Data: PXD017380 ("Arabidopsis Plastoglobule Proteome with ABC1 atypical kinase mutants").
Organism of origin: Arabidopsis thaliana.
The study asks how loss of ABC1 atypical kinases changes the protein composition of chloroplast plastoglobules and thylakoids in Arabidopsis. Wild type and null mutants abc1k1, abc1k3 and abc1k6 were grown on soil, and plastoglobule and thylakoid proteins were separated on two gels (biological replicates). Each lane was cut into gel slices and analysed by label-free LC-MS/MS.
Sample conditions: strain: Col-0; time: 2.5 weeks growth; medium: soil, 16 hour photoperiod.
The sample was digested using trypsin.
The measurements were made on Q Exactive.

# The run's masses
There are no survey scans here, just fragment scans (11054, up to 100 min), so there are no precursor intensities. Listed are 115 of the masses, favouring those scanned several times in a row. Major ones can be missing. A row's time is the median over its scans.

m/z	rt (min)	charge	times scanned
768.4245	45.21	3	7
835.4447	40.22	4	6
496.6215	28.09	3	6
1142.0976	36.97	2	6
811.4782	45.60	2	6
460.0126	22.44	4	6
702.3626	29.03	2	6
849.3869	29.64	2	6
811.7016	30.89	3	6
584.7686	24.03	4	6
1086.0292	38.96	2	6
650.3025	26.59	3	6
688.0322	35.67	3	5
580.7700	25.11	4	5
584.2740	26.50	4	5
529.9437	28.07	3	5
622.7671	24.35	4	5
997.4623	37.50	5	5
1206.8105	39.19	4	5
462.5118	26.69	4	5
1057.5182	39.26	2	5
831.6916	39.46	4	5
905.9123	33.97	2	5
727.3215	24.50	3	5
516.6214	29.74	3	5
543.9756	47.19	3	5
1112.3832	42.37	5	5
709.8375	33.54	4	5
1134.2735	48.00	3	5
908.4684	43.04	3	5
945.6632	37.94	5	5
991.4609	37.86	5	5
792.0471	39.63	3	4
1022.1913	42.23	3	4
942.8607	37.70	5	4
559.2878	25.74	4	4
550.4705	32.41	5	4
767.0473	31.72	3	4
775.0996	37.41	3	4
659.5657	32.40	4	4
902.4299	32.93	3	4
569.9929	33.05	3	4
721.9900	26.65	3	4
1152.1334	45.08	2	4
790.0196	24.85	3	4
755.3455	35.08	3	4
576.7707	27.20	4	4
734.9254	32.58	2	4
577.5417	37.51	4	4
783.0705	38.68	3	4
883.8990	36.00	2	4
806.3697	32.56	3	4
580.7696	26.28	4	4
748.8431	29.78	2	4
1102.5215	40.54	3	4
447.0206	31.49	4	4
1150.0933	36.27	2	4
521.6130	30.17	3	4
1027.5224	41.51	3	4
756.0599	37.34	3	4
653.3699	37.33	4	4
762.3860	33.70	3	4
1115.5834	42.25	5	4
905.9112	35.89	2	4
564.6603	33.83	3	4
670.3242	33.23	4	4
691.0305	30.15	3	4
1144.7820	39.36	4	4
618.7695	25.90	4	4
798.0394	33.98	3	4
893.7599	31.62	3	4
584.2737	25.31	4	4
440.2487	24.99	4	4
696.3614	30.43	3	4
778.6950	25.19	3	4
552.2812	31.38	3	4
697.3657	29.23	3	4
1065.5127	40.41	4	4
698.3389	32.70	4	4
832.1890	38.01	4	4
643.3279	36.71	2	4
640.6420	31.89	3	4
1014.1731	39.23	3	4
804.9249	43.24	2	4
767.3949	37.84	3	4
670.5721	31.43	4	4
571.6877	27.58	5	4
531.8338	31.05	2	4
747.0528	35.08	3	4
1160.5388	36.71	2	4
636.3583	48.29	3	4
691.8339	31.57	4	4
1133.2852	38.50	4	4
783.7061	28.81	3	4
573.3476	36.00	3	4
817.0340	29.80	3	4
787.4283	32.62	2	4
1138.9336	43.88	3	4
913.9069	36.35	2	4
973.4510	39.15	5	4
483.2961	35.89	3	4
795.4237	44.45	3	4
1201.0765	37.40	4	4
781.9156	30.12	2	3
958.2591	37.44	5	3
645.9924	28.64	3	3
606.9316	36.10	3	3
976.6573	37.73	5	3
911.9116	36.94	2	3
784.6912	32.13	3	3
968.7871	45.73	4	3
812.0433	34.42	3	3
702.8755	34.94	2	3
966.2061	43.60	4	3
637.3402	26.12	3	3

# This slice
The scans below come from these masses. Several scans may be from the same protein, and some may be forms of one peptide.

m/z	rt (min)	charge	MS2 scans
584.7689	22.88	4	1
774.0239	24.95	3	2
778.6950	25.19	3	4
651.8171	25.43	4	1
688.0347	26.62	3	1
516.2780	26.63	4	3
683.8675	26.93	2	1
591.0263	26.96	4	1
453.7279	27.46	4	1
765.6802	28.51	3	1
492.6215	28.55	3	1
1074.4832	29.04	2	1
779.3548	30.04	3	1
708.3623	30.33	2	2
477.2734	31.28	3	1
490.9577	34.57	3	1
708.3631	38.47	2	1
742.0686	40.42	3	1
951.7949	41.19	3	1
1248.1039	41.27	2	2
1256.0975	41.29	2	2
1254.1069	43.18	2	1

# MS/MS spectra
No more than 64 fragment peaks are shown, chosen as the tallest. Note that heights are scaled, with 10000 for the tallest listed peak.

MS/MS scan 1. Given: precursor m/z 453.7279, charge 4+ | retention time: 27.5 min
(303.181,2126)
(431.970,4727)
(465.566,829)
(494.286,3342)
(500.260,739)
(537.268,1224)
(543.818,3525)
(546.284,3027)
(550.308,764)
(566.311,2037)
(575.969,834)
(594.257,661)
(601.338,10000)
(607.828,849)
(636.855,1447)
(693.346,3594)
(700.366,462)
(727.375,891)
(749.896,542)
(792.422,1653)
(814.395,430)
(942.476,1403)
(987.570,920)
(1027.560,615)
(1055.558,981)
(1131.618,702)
Fragment annotation: y15 4+ (431.970), y6 (693.346), y5 (546.284), y3 (303.181), y10 2+ (566.311), y7 (792.422), y13 3+ (500.260), y10 (1131.618), int. PETEH (594.257), y13 2+ (749.896)
ID: SPETEHPNKVFGWGAR
How sure: 90%
Protein: Probable cinnamyl alcohol dehydrogenase 9 (CAD9, P42734)

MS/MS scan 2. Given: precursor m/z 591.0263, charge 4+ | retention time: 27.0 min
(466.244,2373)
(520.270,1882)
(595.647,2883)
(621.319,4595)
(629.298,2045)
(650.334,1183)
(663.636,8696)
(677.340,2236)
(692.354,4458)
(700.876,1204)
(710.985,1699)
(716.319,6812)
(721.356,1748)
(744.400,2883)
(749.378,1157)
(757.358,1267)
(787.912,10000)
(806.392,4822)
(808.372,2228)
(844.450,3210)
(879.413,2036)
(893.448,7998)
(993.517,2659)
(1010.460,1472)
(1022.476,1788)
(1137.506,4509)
Fragment annotation: y18 3+ (663.636), y8 (893.448), y20 3+ (716.319), y7 (806.392), y5 (621.319), y10 (1137.506), y6 (692.354), y4 (520.270), y9 (1022.476), b7 (721.356)
ID: TIASPGH(cam)GIMAMDESNATC(cam)GKR
How sure: 25%
Competing matches: TIASPGHGIM(cam)AMDESNATC(cam)GKR 5%
The peaks do not settle the modification site.
Protein: Fructose-bisphosphate aldolase 1, chloroplastic (FBA1, Q9SJU4), if the peptide is right

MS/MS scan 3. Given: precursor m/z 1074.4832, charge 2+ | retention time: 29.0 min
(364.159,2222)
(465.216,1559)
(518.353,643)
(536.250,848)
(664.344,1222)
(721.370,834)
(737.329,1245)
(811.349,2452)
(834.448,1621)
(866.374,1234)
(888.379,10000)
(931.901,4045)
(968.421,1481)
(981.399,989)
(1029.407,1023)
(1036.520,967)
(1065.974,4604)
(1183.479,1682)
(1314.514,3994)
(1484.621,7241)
Fragment annotation: y17 2+ (888.379), y14 (1484.621), p-NH3 2+ (1065.974), y18 2+ (931.901), y12 (1314.514), y15 2+ (811.349), y3 (364.159), y11 (1183.479), b9 (834.448), y4 (465.216), y7 (737.329), y8 (866.374), b7 (664.344), y9 (981.399), b11 (1036.520), y5 (536.250), b8 (721.370)
ID: TIASPGHGIMAMDESNATC(cam)GK
How sure: 99%
Protein: Fructose-bisphosphate aldolase 1, chloroplastic (FBA1, Q9SJU4)

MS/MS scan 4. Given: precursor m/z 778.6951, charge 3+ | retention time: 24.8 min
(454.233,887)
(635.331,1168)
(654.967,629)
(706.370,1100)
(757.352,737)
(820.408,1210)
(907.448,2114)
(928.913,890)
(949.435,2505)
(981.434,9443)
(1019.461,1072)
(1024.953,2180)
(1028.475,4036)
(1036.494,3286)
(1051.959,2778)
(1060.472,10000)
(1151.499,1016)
Fragment annotation: y20 2+ (1060.472), y18 2+ (981.434), y9 (1036.494), y20-NH3 2+ (1051.959), y19 2+ (1024.953), y8 (907.448), y7 (820.408), y5 (635.331), y6 (706.370), y9-NH3 (1019.461), y10 (1151.499), y8 2+ (454.233)
ID: TIASP(ox)GHGIMAMDESNATC(cam)GK(me)R
How sure: 15%
Competing matches: TIASPGHGIM(ox)AMDESNATC(cam)GK(me)R 10%; TIASPGHGIMAM(ox)DESNATC(cam)GK(me)R 5%
The peaks do not settle the modification site.
Protein: Fructose-bisphosphate aldolase 1, chloroplastic (FBA1, Q9SJU4), if the peptide is right

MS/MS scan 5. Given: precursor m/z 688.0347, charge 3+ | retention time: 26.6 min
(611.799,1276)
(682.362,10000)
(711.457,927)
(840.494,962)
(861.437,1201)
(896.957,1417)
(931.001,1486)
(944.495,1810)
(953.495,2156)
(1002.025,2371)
Fragment annotation: p-NH3 3+ (682.362), y17 2+ (953.495), b17 2+ (944.495), y16 2+ (896.957), y10 2+ (611.799), y15 2+ (861.437), b8 (840.494), b7 (711.457)
ID: RLASIGLENTEANRQAYR
How sure: 90%
Protein: Fructose-bisphosphate aldolase 1, chloroplastic (FBA1, Q9SJU4)

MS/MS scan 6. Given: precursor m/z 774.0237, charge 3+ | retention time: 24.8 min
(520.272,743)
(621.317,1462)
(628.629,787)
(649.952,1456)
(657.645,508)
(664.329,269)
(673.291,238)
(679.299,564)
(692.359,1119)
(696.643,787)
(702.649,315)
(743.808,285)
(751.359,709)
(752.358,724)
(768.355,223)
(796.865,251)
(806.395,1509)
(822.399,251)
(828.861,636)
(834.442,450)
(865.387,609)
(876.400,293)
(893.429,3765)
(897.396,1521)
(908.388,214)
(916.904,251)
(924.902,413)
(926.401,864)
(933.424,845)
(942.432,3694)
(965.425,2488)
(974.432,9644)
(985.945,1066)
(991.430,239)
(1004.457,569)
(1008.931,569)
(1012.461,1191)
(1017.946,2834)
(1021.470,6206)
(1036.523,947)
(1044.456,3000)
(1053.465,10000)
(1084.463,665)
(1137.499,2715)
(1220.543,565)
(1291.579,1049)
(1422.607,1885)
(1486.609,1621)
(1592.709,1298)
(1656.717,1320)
Compared with scan 3, this peptide measures about 172.10 Da heavier. Shared peaks include scan 3's b9 and b11. Shifted by that mass, divided by the ion's charge: that scan's y12 to 1486.609 (y13 here), y14 to 1656.717 (y15 here), y15 2+ to 897.396 (y16 2+ here), y17 2+ to 974.432 (y18 2+ here), y18 2+ to 1017.946 (y19 2+ here).
Fragment annotation: y20 2+ (1053.465), y18 2+ (974.432), y20-CH4SO 2+ (1021.470), y8 (893.429), y18-CH4SO 2+ (942.432), y20-H2O 2+ (1044.456), y19 2+ (1017.946), y10 (1137.499), y18-H2O 2+ (965.425), y13-CH4SO (1422.607), y13 (1486.609), y16 2+ (897.396), y7 (806.395), y5 (621.317), y15 (1656.717), y6 (692.359), y19-CH4SO 2+ (985.945), y12-CH4SO (1291.579), b11 (1036.523), y4 (520.272), y15 2+ (828.861), y16-CH4SO 2+ (865.387), y9-H2O (1004.457), y19-H2O 2+ (1008.931), y11-CH4SO (1220.543), b9 (834.442), y20 3+ (702.649), y8-NH3 (876.400), y13 2+ (743.808), y15-CH4SO 2+ (796.865), y17-H2O 2+ (916.904), p-NH3 3+ (768.355)
ID: TIASPGHGIMAM(ox)DESNATC(cam)GKR
How sure: 90%
Competing matches: TIASPGHGIM(ox)AMDESNATC(cam)GKR 5%
The peaks do not settle the modification site.
Protein: Fructose-bisphosphate aldolase 1, chloroplastic (FBA1, Q9SJU4)

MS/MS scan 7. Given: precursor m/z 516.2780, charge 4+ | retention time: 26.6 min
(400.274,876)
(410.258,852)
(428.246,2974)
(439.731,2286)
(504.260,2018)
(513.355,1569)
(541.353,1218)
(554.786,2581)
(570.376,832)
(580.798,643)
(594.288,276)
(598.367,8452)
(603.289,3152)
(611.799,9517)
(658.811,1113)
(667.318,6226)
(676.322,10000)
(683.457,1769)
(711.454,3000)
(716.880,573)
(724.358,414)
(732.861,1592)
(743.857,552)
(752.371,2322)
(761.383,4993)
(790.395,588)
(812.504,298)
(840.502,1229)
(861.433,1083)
Same neutral mass as scan 5, at another charge and at about the same time. The peaks in common include that scan's b7, b8, y10 2+ and y15 2+.
Fragment annotation: y11 2+ (676.322), y10 2+ (611.799), b6 (598.367), y11-H2O 2+ (667.318), y13 2+ (761.383), y10-NH3 2+ (603.289), b7 (711.454), y9 2+ (554.786), y13-H2O 2+ (752.371), y7 2+ (439.731), y8 2+ (504.260), a7 (683.457), y12 2+ (732.861), a5 (513.355), b8 (840.502), b5 (541.353), y15 2+ (861.433), b4-H2O (410.258), a6 (570.376), y6-NH3 (790.395), y12-NH3 2+ (724.358), a8 (812.504)
ID: RLASIGLENTEANRQAYR
How sure: 90%
Protein: Fructose-bisphosphate aldolase 1, chloroplastic (FBA1, Q9SJU4)

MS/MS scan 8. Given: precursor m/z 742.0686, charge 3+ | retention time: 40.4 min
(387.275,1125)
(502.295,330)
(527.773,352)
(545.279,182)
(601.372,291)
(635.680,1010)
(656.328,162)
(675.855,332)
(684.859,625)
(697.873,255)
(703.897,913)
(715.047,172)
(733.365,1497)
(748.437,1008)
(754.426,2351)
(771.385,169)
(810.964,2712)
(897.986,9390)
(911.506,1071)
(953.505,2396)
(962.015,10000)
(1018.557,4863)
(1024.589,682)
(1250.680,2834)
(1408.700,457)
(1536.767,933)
Fragment annotation: none made
ID: no reliable match

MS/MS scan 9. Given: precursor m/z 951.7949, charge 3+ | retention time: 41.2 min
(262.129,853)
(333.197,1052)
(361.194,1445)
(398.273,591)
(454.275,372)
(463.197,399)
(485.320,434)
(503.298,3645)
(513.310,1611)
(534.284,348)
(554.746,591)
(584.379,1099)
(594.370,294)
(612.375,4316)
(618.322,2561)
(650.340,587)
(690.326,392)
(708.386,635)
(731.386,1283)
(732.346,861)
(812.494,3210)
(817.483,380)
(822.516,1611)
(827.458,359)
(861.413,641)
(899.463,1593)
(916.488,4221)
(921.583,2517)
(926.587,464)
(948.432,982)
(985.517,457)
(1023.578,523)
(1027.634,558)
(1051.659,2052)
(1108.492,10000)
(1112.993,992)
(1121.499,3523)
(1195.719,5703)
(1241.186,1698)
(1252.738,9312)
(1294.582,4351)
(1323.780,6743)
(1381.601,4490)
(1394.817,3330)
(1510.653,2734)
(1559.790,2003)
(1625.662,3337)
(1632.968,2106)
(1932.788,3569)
Fragment annotation: y12 (1381.601), y11 (1294.582), b6 (612.375), y9 (916.488), y5 (503.298), y17 (1932.788), y20 2+ (1121.499), y14 (1625.662), y13 (1510.653), y6 (618.322), b9 (921.583), b15 (1559.790), b5 (513.310), b8 (822.516), y9-NH3 (899.463), a6 (584.379), y20-NH3 2+ (1112.993), int. KGLV (398.273), b6-H2O (594.370)
ID: VDKGLVPLVGSYDESW(diox)C(cam)QGLDGLASR
How sure: 40%
Protein: Fructose-bisphosphate aldolase 1, chloroplastic (FBA1, Q9SJU4), if the peptide is right

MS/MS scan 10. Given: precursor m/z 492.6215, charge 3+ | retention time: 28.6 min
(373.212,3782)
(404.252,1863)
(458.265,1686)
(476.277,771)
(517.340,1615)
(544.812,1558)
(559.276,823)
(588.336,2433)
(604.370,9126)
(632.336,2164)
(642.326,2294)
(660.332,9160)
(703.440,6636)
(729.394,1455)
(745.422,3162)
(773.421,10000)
Fragment annotation: b7 (773.421), b6 (660.332), y5 (604.370), y6 (703.440), a7 (745.422), b6-H2O (642.326), a6 (632.336), y3 (404.252), int. SLKE (458.265), y4 (517.340)
ID: SSLRDTIVSLKEK
How sure: 99%
Protein: NAD(P)-binding Rossmann-fold superfamily protein (At1g09480, F4I0Z5)

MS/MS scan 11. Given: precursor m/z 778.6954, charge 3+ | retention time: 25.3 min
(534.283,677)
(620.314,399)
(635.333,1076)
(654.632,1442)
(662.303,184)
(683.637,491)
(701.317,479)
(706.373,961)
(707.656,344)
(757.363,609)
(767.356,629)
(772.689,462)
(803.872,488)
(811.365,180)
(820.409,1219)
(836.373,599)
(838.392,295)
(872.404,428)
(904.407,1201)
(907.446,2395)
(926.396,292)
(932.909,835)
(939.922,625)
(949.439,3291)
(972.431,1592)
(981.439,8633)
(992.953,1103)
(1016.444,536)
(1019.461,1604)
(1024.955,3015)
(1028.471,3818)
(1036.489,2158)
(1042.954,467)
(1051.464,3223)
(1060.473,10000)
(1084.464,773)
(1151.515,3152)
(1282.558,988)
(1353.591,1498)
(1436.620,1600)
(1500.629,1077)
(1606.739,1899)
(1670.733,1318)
Compared with scan 6, this peptide measures about 14.02 Da heavier. Moved by the same mass: that scan's y4 to 534.283, y5 to 635.333, y6 to 706.373, y7 to 820.409, y8 to 907.446.
Fragment annotation: y20 2+ (1060.473), y18 2+ (981.439), y20-CH4SO 2+ (1028.471), y18-CH4SO 2+ (949.439), y20-H2O 2+ (1051.464), y10 (1151.515), y19 2+ (1024.955), y8 (907.446), y9 (1036.489), y15-CH4SO (1606.739), y9-NH3 (1019.461), y18-H2O 2+ (972.431), y12 (1353.591), y15 (1670.733), y7 (820.409), y16 2+ (904.407), y19-CH4SO 2+ (992.953), y13 (1500.629), y5 (635.333), y11 (1282.558), y6 (706.373), y17 2+ (932.909), y4 (534.283), p-CH4SO 3+ (757.363), b20 2+ (1016.444), y19 3+ (683.637), p-H2O 3+ (772.689), y16-CH4SO 2+ (872.404)
ID: TIASPGHGIM(ox)AMDESNATC(pam)GKR
How sure: 70%
Protein: Fructose-bisphosphate aldolase 1, chloroplastic (FBA1, Q9SJU4), if the peptide is right

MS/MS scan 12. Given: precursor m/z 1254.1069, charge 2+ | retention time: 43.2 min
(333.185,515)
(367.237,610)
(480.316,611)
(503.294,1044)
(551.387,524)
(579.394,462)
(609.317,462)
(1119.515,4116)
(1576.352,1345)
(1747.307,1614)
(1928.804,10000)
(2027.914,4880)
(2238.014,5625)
Fragment annotation: y17 (1928.804), y20 (2238.014), y18 (2027.914), y20 2+ (1119.515), y5 (503.294), b5 (480.316), b4 (367.237), y3 (333.185), b6 (579.394)
ID: GLVPLVGSYDES(fo)WC(cam)QGLDGLASR
How sure: 20%
Competing matches: GLVPLVGS(fo)YDESWC(cam)QGLDGLASR 15%
The peaks do not settle the modification site.
Protein: Fructose-bisphosphate aldolase 1, chloroplastic (FBA1, Q9SJU4), if the peptide is right

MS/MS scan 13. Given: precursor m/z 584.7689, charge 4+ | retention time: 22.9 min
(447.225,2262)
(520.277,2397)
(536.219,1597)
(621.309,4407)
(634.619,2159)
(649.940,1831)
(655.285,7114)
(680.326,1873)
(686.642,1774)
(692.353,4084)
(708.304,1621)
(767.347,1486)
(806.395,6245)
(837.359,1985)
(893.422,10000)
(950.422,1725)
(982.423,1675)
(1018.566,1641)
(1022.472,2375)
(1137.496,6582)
Relative to scan 6, the neutral mass is about 16.00 Da heavier. Shared peaks include scan 6's y5, y6, y7, y8 and y10. Shifted by that mass, divided by the ion's charge: that scan's y18 2+ to 982.423.
Fragment annotation: y8 (893.422), y18 3+ (655.285), y10 (1137.496), y7 (806.395), y5 (621.309), y6 (692.353), y9 (1022.472), y8 2+ (447.225), y18-CH4SO 2+ (950.422), y18 2+ (982.423)
ID: TIASPGHGIM(ox)AM(ox)DESNATC(cam)GKR
How sure: 85%
Protein: Fructose-bisphosphate aldolase 1, chloroplastic (FBA1, Q9SJU4)

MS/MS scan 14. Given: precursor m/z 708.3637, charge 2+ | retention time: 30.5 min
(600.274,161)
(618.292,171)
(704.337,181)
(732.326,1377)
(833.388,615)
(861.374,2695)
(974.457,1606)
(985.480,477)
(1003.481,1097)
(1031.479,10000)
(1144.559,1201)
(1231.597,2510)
Fragment annotation: y9 (1031.479), y7 (861.374), y11 (1231.597), y8 (974.457), y6 (732.326), y10 (1144.559), y5 (618.292), y5-H2O (600.274)
ID: LASIGLENT(fo)EANR
How sure: 80%
Protein: Fructose-bisphosphate aldolase 1, chloroplastic (FBA1, Q9SJU4), if the peptide is right

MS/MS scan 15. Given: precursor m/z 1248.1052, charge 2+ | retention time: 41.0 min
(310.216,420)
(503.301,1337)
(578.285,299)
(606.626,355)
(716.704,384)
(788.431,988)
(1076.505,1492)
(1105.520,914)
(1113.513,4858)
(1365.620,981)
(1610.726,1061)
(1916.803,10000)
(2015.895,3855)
Fragment annotation: y17 (1916.803), y20 2+ (1113.513), y18 (2015.895), y10 (1076.505), y5 (503.301), y8 (788.431), y12 (1365.620), int. LVP (310.216)
ID: GLVPLVGSYDESW(ox)C(cam)QGLDGLASR
How sure: 40%
Protein: Fructose-bisphosphate aldolase 1, chloroplastic (FBA1, Q9SJU4), if the peptide is right

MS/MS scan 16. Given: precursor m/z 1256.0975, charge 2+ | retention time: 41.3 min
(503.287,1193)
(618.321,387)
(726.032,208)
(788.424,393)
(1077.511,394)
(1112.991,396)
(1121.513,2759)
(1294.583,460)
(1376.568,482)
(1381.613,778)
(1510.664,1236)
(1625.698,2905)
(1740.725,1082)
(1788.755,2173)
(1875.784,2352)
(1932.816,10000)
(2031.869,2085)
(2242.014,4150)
Fragment annotation: y17 (1932.816), y20 (2242.014), y14 (1625.698), y20 2+ (1121.513), y16 (1875.784), y15 (1788.755), y18 (2031.869), y13 (1510.664), y5 (503.287), y12 (1381.613), y11 (1294.583), y20-NH3 2+ (1112.991), y8 (788.424), y6 (618.321)
ID: GLVPLVGSYDESW(diox)C(cam)QGLDGLASR
How sure: 85%
Protein: Fructose-bisphosphate aldolase 1, chloroplastic (FBA1, Q9SJU4)

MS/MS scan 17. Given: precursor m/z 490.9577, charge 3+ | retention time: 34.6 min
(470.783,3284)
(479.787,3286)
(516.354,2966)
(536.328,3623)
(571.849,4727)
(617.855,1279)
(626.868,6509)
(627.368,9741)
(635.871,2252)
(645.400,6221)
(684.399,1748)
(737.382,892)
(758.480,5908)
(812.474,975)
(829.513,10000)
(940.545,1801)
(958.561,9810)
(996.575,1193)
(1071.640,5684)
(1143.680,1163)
Fragment annotation: y7 (829.513), y8 (958.561), y11-NH3 2+ (627.368), y11-H2O 2+ (626.868), y5 (645.400), y6 (758.480), y9 (1071.640), y10 2+ (571.849), y9 2+ (536.328), y8 2+ (479.787), y8-H2O 2+ (470.783), y4 (516.354), y11 2+ (635.871), y8-H2O (940.545), y7-NH3 (812.474)
ID: SLQALEAIEKLQK
How sure: 99%
Protein: Cell division protein FtsZ homolog 1, chloroplastic (FTSZ1, Q42545)

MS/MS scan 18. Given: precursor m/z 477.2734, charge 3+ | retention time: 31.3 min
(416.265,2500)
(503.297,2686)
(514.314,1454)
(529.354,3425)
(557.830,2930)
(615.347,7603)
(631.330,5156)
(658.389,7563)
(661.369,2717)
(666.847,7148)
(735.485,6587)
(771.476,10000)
Fragment annotation: y7 (771.476), y12 2+ (615.347), y6 (658.389), y5 (529.354), y11 2+ (557.830), y4 (416.265), y10 2+ (514.314)
ID: SLDSAGKIEILAGR
How sure: 99%
Protein: Rubisco accumulation factor 1.2, chloroplastic (RAF1.2, Q9SR19)

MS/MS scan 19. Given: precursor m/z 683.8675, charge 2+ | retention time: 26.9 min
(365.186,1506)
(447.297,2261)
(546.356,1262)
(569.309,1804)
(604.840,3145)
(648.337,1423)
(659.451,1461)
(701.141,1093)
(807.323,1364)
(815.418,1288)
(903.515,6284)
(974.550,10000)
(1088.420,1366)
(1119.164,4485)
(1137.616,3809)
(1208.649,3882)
Fragment annotation: y9 (974.550), y8 (903.515), y11 (1208.649), y10 (1137.616), y11 2+ (604.840), y4 (447.297), y10 2+ (569.309), y6 (659.451), y12 2+ (648.337), y5 (546.356)
ID: ASAYADELVKTAK
How sure: 99%
Protein: Fructose-bisphosphate aldolase 1, chloroplastic (FBA1, Q9SJU4)

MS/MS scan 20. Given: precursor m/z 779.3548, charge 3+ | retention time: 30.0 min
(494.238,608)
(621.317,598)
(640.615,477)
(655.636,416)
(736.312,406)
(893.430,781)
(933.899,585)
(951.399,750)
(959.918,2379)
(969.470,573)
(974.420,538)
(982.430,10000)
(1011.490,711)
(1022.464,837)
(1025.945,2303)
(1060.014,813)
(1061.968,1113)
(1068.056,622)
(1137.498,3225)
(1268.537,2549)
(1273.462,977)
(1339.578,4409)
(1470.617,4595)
The same neutral mass as scan 13, at another charge, but 7 min later. The peaks in common include that scan's y5, y8, y9, y10 and y18 2+.
Fragment annotation: y18 2+ (982.430), y10 (1137.498), y19 2+ (1025.945), y9 (1022.464), y8 (893.430), y5 (621.317), y17 2+ (933.899)
ID: TIASPGHGIM(ox)AM(ox)DESNATC(cam)GKR
How sure: 75%
Competing matches: TIASP(ox)GHGIM(ox)AMDESNATC(cam)GKR 5%; TIASPGH(ox)GIM(ox)AMDESNATC(cam)GKR 5%
The peaks do not settle the modification site.
Protein: Fructose-bisphosphate aldolase 1, chloroplastic (FBA1, Q9SJU4)

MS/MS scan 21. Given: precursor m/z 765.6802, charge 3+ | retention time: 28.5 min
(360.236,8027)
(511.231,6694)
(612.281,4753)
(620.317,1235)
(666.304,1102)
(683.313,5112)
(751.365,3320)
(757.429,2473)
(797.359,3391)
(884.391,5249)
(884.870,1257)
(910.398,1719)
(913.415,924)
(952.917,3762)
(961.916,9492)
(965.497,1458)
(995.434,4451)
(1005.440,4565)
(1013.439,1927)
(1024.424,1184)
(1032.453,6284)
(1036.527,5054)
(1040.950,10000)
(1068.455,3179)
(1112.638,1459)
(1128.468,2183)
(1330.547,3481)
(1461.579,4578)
Against scan 6, the neutral mass is about 25.03 Da lighter. The peaks in common include scan 6's b11. Moved by the same mass, divided by the ion's charge: scan 6's y13 to 1461.579, y16 2+ to 884.870, y18 2+ to 961.916, y19 2+ to 1005.440, y20 2+ to 1040.950.
Fragment annotation: y20 2+ (1040.950), y18 2+ (961.916), y3 (360.236), y4 (511.231), y20-NH3 2+ (1032.453), y8 (884.391), y6 (683.313), b11 (1036.527), y5 (612.281), y13 (1461.579), y19 2+ (1005.440), y9-H2O (995.434), y18-H2O 2+ (952.917), y12 (1330.547), y7 (797.359), y10 (1128.468), y9 (1013.439), b10 (965.497), y16 2+ (884.870)
ID: TIASPGHGIMAMDESNATC(triox)GKR
How sure: 85%
Protein: Fructose-bisphosphate aldolase 1, chloroplastic (FBA1, Q9SJU4)

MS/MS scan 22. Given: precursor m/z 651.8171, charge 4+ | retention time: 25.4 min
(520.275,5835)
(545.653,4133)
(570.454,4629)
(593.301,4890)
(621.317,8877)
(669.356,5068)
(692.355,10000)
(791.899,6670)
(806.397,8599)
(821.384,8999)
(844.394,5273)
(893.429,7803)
Against scan 13, the neutral mass is about 268.19 Da heavier. Recurring here: scan 13's y5, y6, y7 and y8.
Fragment annotation: y6 (692.355), y5 (621.317), y7 (806.397), y8 (893.429), b16 2+ (791.899), y4 (520.275)
ID: TAKTIASPGHGIMAMDESNATC(cam)GKR
How sure: 90%
Protein: Fructose-bisphosphate aldolase 1, chloroplastic (FBA1, Q9SJU4)

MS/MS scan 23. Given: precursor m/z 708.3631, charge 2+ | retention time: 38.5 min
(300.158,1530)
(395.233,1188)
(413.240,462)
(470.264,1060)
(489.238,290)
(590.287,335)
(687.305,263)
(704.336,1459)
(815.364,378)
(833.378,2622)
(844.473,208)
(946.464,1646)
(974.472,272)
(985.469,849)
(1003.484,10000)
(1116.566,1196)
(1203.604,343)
Fragment annotation: y9 (1003.484), y7 (833.378), y8 (946.464), b3 (300.158), y6 (704.336), y10 (1116.566), b4-H2O (395.233), b5 (470.264), y9-H2O (985.469), b4 (413.240), y7-H2O (815.364), y11 (1203.604), y5 (590.287), y4 (489.238), y6-NH3 (687.305)
ID: (fo)-LASIGLENTEANR
How sure: 85%
Protein: Fructose-bisphosphate aldolase 1, chloroplastic (FBA1, Q9SJU4)

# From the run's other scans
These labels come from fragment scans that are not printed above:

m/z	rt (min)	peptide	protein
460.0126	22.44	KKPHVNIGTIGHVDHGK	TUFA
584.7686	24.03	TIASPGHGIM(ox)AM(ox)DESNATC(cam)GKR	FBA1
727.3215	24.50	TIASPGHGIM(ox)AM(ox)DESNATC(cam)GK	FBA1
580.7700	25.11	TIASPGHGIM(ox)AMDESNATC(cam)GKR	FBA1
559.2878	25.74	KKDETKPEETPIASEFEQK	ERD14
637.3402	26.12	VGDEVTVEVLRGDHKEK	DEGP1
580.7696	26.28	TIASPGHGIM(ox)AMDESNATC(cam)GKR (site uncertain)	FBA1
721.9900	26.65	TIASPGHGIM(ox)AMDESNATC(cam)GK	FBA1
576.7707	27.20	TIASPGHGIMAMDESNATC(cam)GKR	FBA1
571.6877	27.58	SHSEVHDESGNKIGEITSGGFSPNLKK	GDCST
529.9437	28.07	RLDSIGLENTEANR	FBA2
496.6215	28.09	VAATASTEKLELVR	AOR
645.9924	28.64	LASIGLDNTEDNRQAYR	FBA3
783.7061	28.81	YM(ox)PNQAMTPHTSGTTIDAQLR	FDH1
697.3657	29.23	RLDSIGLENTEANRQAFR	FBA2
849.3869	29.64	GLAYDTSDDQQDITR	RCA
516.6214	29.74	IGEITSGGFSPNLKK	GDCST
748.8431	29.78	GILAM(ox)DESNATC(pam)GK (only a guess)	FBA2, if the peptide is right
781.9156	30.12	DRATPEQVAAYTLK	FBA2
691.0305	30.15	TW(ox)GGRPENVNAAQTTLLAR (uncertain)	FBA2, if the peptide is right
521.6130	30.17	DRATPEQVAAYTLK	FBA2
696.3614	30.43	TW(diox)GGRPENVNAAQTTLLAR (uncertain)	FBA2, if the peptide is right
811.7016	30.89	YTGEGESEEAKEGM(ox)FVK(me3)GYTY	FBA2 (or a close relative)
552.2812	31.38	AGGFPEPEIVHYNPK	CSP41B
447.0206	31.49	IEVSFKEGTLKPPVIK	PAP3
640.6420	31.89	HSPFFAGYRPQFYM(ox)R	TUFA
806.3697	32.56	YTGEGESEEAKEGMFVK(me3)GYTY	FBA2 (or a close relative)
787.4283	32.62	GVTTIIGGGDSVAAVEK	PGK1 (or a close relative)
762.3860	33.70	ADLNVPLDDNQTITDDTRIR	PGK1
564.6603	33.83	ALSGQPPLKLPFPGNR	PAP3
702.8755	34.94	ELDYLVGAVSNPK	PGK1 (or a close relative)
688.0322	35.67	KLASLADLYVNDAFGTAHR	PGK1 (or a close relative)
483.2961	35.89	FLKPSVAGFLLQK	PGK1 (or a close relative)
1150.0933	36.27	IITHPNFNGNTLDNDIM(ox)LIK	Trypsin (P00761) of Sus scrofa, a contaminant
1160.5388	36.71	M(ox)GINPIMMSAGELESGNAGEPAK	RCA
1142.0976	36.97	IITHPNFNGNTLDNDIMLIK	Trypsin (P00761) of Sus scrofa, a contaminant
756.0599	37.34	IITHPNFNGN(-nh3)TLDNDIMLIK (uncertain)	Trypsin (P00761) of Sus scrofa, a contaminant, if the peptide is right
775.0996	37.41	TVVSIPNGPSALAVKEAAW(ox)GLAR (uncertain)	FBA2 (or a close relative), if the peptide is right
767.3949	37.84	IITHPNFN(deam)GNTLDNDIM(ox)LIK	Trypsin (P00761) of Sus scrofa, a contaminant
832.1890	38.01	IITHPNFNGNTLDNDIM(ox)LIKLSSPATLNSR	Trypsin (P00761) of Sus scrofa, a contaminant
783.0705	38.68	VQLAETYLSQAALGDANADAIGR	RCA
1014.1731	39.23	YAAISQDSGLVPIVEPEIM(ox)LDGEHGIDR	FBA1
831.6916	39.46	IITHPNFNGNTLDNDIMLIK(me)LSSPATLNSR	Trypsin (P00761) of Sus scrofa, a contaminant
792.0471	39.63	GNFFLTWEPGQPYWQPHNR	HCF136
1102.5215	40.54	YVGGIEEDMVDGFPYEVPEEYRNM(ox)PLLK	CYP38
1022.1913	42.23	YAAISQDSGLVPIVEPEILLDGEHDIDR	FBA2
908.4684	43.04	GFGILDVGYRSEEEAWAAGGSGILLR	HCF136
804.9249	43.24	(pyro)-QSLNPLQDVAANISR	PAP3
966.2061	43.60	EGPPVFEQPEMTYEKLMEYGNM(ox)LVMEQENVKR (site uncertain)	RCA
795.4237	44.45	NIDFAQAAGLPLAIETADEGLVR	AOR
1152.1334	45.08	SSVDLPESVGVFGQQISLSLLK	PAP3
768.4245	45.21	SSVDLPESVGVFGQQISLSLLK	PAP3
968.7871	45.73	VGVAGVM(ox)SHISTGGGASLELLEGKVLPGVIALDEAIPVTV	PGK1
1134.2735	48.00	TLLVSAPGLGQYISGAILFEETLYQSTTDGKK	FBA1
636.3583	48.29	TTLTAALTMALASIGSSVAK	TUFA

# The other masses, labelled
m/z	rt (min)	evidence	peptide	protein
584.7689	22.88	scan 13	TIASPGHGIM(ox)AM(ox)DESNATC(cam)GKR	FBA1
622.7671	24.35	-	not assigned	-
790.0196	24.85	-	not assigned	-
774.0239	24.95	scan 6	TIASPGHGIMAM(ox)DESNATC(cam)GKR (site uncertain)	FBA1
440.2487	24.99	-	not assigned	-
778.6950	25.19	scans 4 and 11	TIASPGHGIM(ox)AMDESNATC(pam)GKR (uncertain)	FBA1, if the peptide is right
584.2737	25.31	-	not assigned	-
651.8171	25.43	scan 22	TAKTIASPGHGIMAMDESNATC(cam)GKR	FBA1
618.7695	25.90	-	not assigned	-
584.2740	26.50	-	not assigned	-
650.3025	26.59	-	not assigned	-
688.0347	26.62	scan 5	RLASIGLENTEANRQAYR	FBA1
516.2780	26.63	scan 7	RLASIGLENTEANRQAYR	FBA1
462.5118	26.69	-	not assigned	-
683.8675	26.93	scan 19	ASAYADELVKTAK	FBA1
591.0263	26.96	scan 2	TIASPGH(cam)GIMAMDESNATC(cam)GKR (only a guess)	FBA1, if the peptide is right
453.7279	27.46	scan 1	SPETEHPNKVFGWGAR	CAD9
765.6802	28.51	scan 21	TIASPGHGIMAMDESNATC(triox)GKR	FBA1
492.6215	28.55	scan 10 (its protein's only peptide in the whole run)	SSLRDTIVSLKEK	NAD(P)-binding Rossmann-fold superfamily protein (F4I0Z5) (rests on one peptide)
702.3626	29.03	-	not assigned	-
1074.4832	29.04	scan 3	TIASPGHGIMAMDESNATC(cam)GK	FBA1
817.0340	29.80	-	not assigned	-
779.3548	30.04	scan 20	TIASPGHGIM(ox)AM(ox)DESNATC(cam)GKR (site uncertain)	FBA1
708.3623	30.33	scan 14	LASIGLENT(fo)EANR (uncertain)	FBA1, if the peptide is right
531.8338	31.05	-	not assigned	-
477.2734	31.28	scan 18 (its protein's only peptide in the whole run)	SLDSAGKIEILAGR	RAF1.2 (rests on one peptide)
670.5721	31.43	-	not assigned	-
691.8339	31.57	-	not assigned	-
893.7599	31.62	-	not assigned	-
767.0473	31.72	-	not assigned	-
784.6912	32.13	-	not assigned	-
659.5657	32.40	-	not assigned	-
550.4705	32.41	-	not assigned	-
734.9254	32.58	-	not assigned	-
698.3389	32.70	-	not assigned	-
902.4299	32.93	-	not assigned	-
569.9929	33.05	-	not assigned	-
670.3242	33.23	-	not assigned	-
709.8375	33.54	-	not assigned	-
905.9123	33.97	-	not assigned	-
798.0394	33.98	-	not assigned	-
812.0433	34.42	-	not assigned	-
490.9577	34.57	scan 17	SLQALEAIEKLQK	FTSZ1
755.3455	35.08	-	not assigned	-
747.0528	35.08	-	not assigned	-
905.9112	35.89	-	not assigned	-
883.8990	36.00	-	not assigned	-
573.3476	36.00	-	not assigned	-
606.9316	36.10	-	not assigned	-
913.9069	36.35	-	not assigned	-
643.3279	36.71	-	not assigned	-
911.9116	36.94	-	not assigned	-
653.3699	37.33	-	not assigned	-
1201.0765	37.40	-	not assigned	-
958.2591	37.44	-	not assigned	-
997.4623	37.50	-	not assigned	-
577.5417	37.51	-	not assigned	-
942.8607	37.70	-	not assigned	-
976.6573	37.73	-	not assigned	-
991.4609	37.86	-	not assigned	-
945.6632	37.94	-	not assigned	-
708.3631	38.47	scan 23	(fo)-LASIGLENTEANR	FBA1
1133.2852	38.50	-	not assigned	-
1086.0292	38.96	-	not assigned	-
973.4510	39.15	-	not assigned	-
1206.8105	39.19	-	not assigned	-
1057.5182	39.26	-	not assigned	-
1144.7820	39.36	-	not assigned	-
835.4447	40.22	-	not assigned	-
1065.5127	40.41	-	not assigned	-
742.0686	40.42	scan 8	not assigned	-
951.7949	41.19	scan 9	VDKGLVPLVGSYDESW(diox)C(cam)QGLDGLASR (only a guess)	FBA1, if the peptide is right
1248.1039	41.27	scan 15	GLVPLVGSYDESW(ox)C(cam)QGLDGLASR (only a guess)	FBA1, if the peptide is right
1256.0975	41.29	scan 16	GLVPLVGSYDESW(diox)C(cam)QGLDGLASR	FBA1
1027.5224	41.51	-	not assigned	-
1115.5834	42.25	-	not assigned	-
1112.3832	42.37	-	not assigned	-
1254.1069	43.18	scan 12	GLVPLVGSYDES(fo)WC(cam)QGLDGLASR (only a guess)	FBA1, if the peptide is right
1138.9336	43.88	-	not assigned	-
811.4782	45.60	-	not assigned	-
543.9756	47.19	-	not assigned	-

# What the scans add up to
- Scans 3, 5, 6, 7, 13, 16, 19, 20, 21, 22 and 23: 7 peptides of Fructose-bisphosphate aldolase 1, chloroplastic (FBA1, Q9SJU4). These scans cover residues 49-100 and 151-173 of its 399 residues. Scans 2, 4, 9, 11, 12, 14 and 15 may belong here too.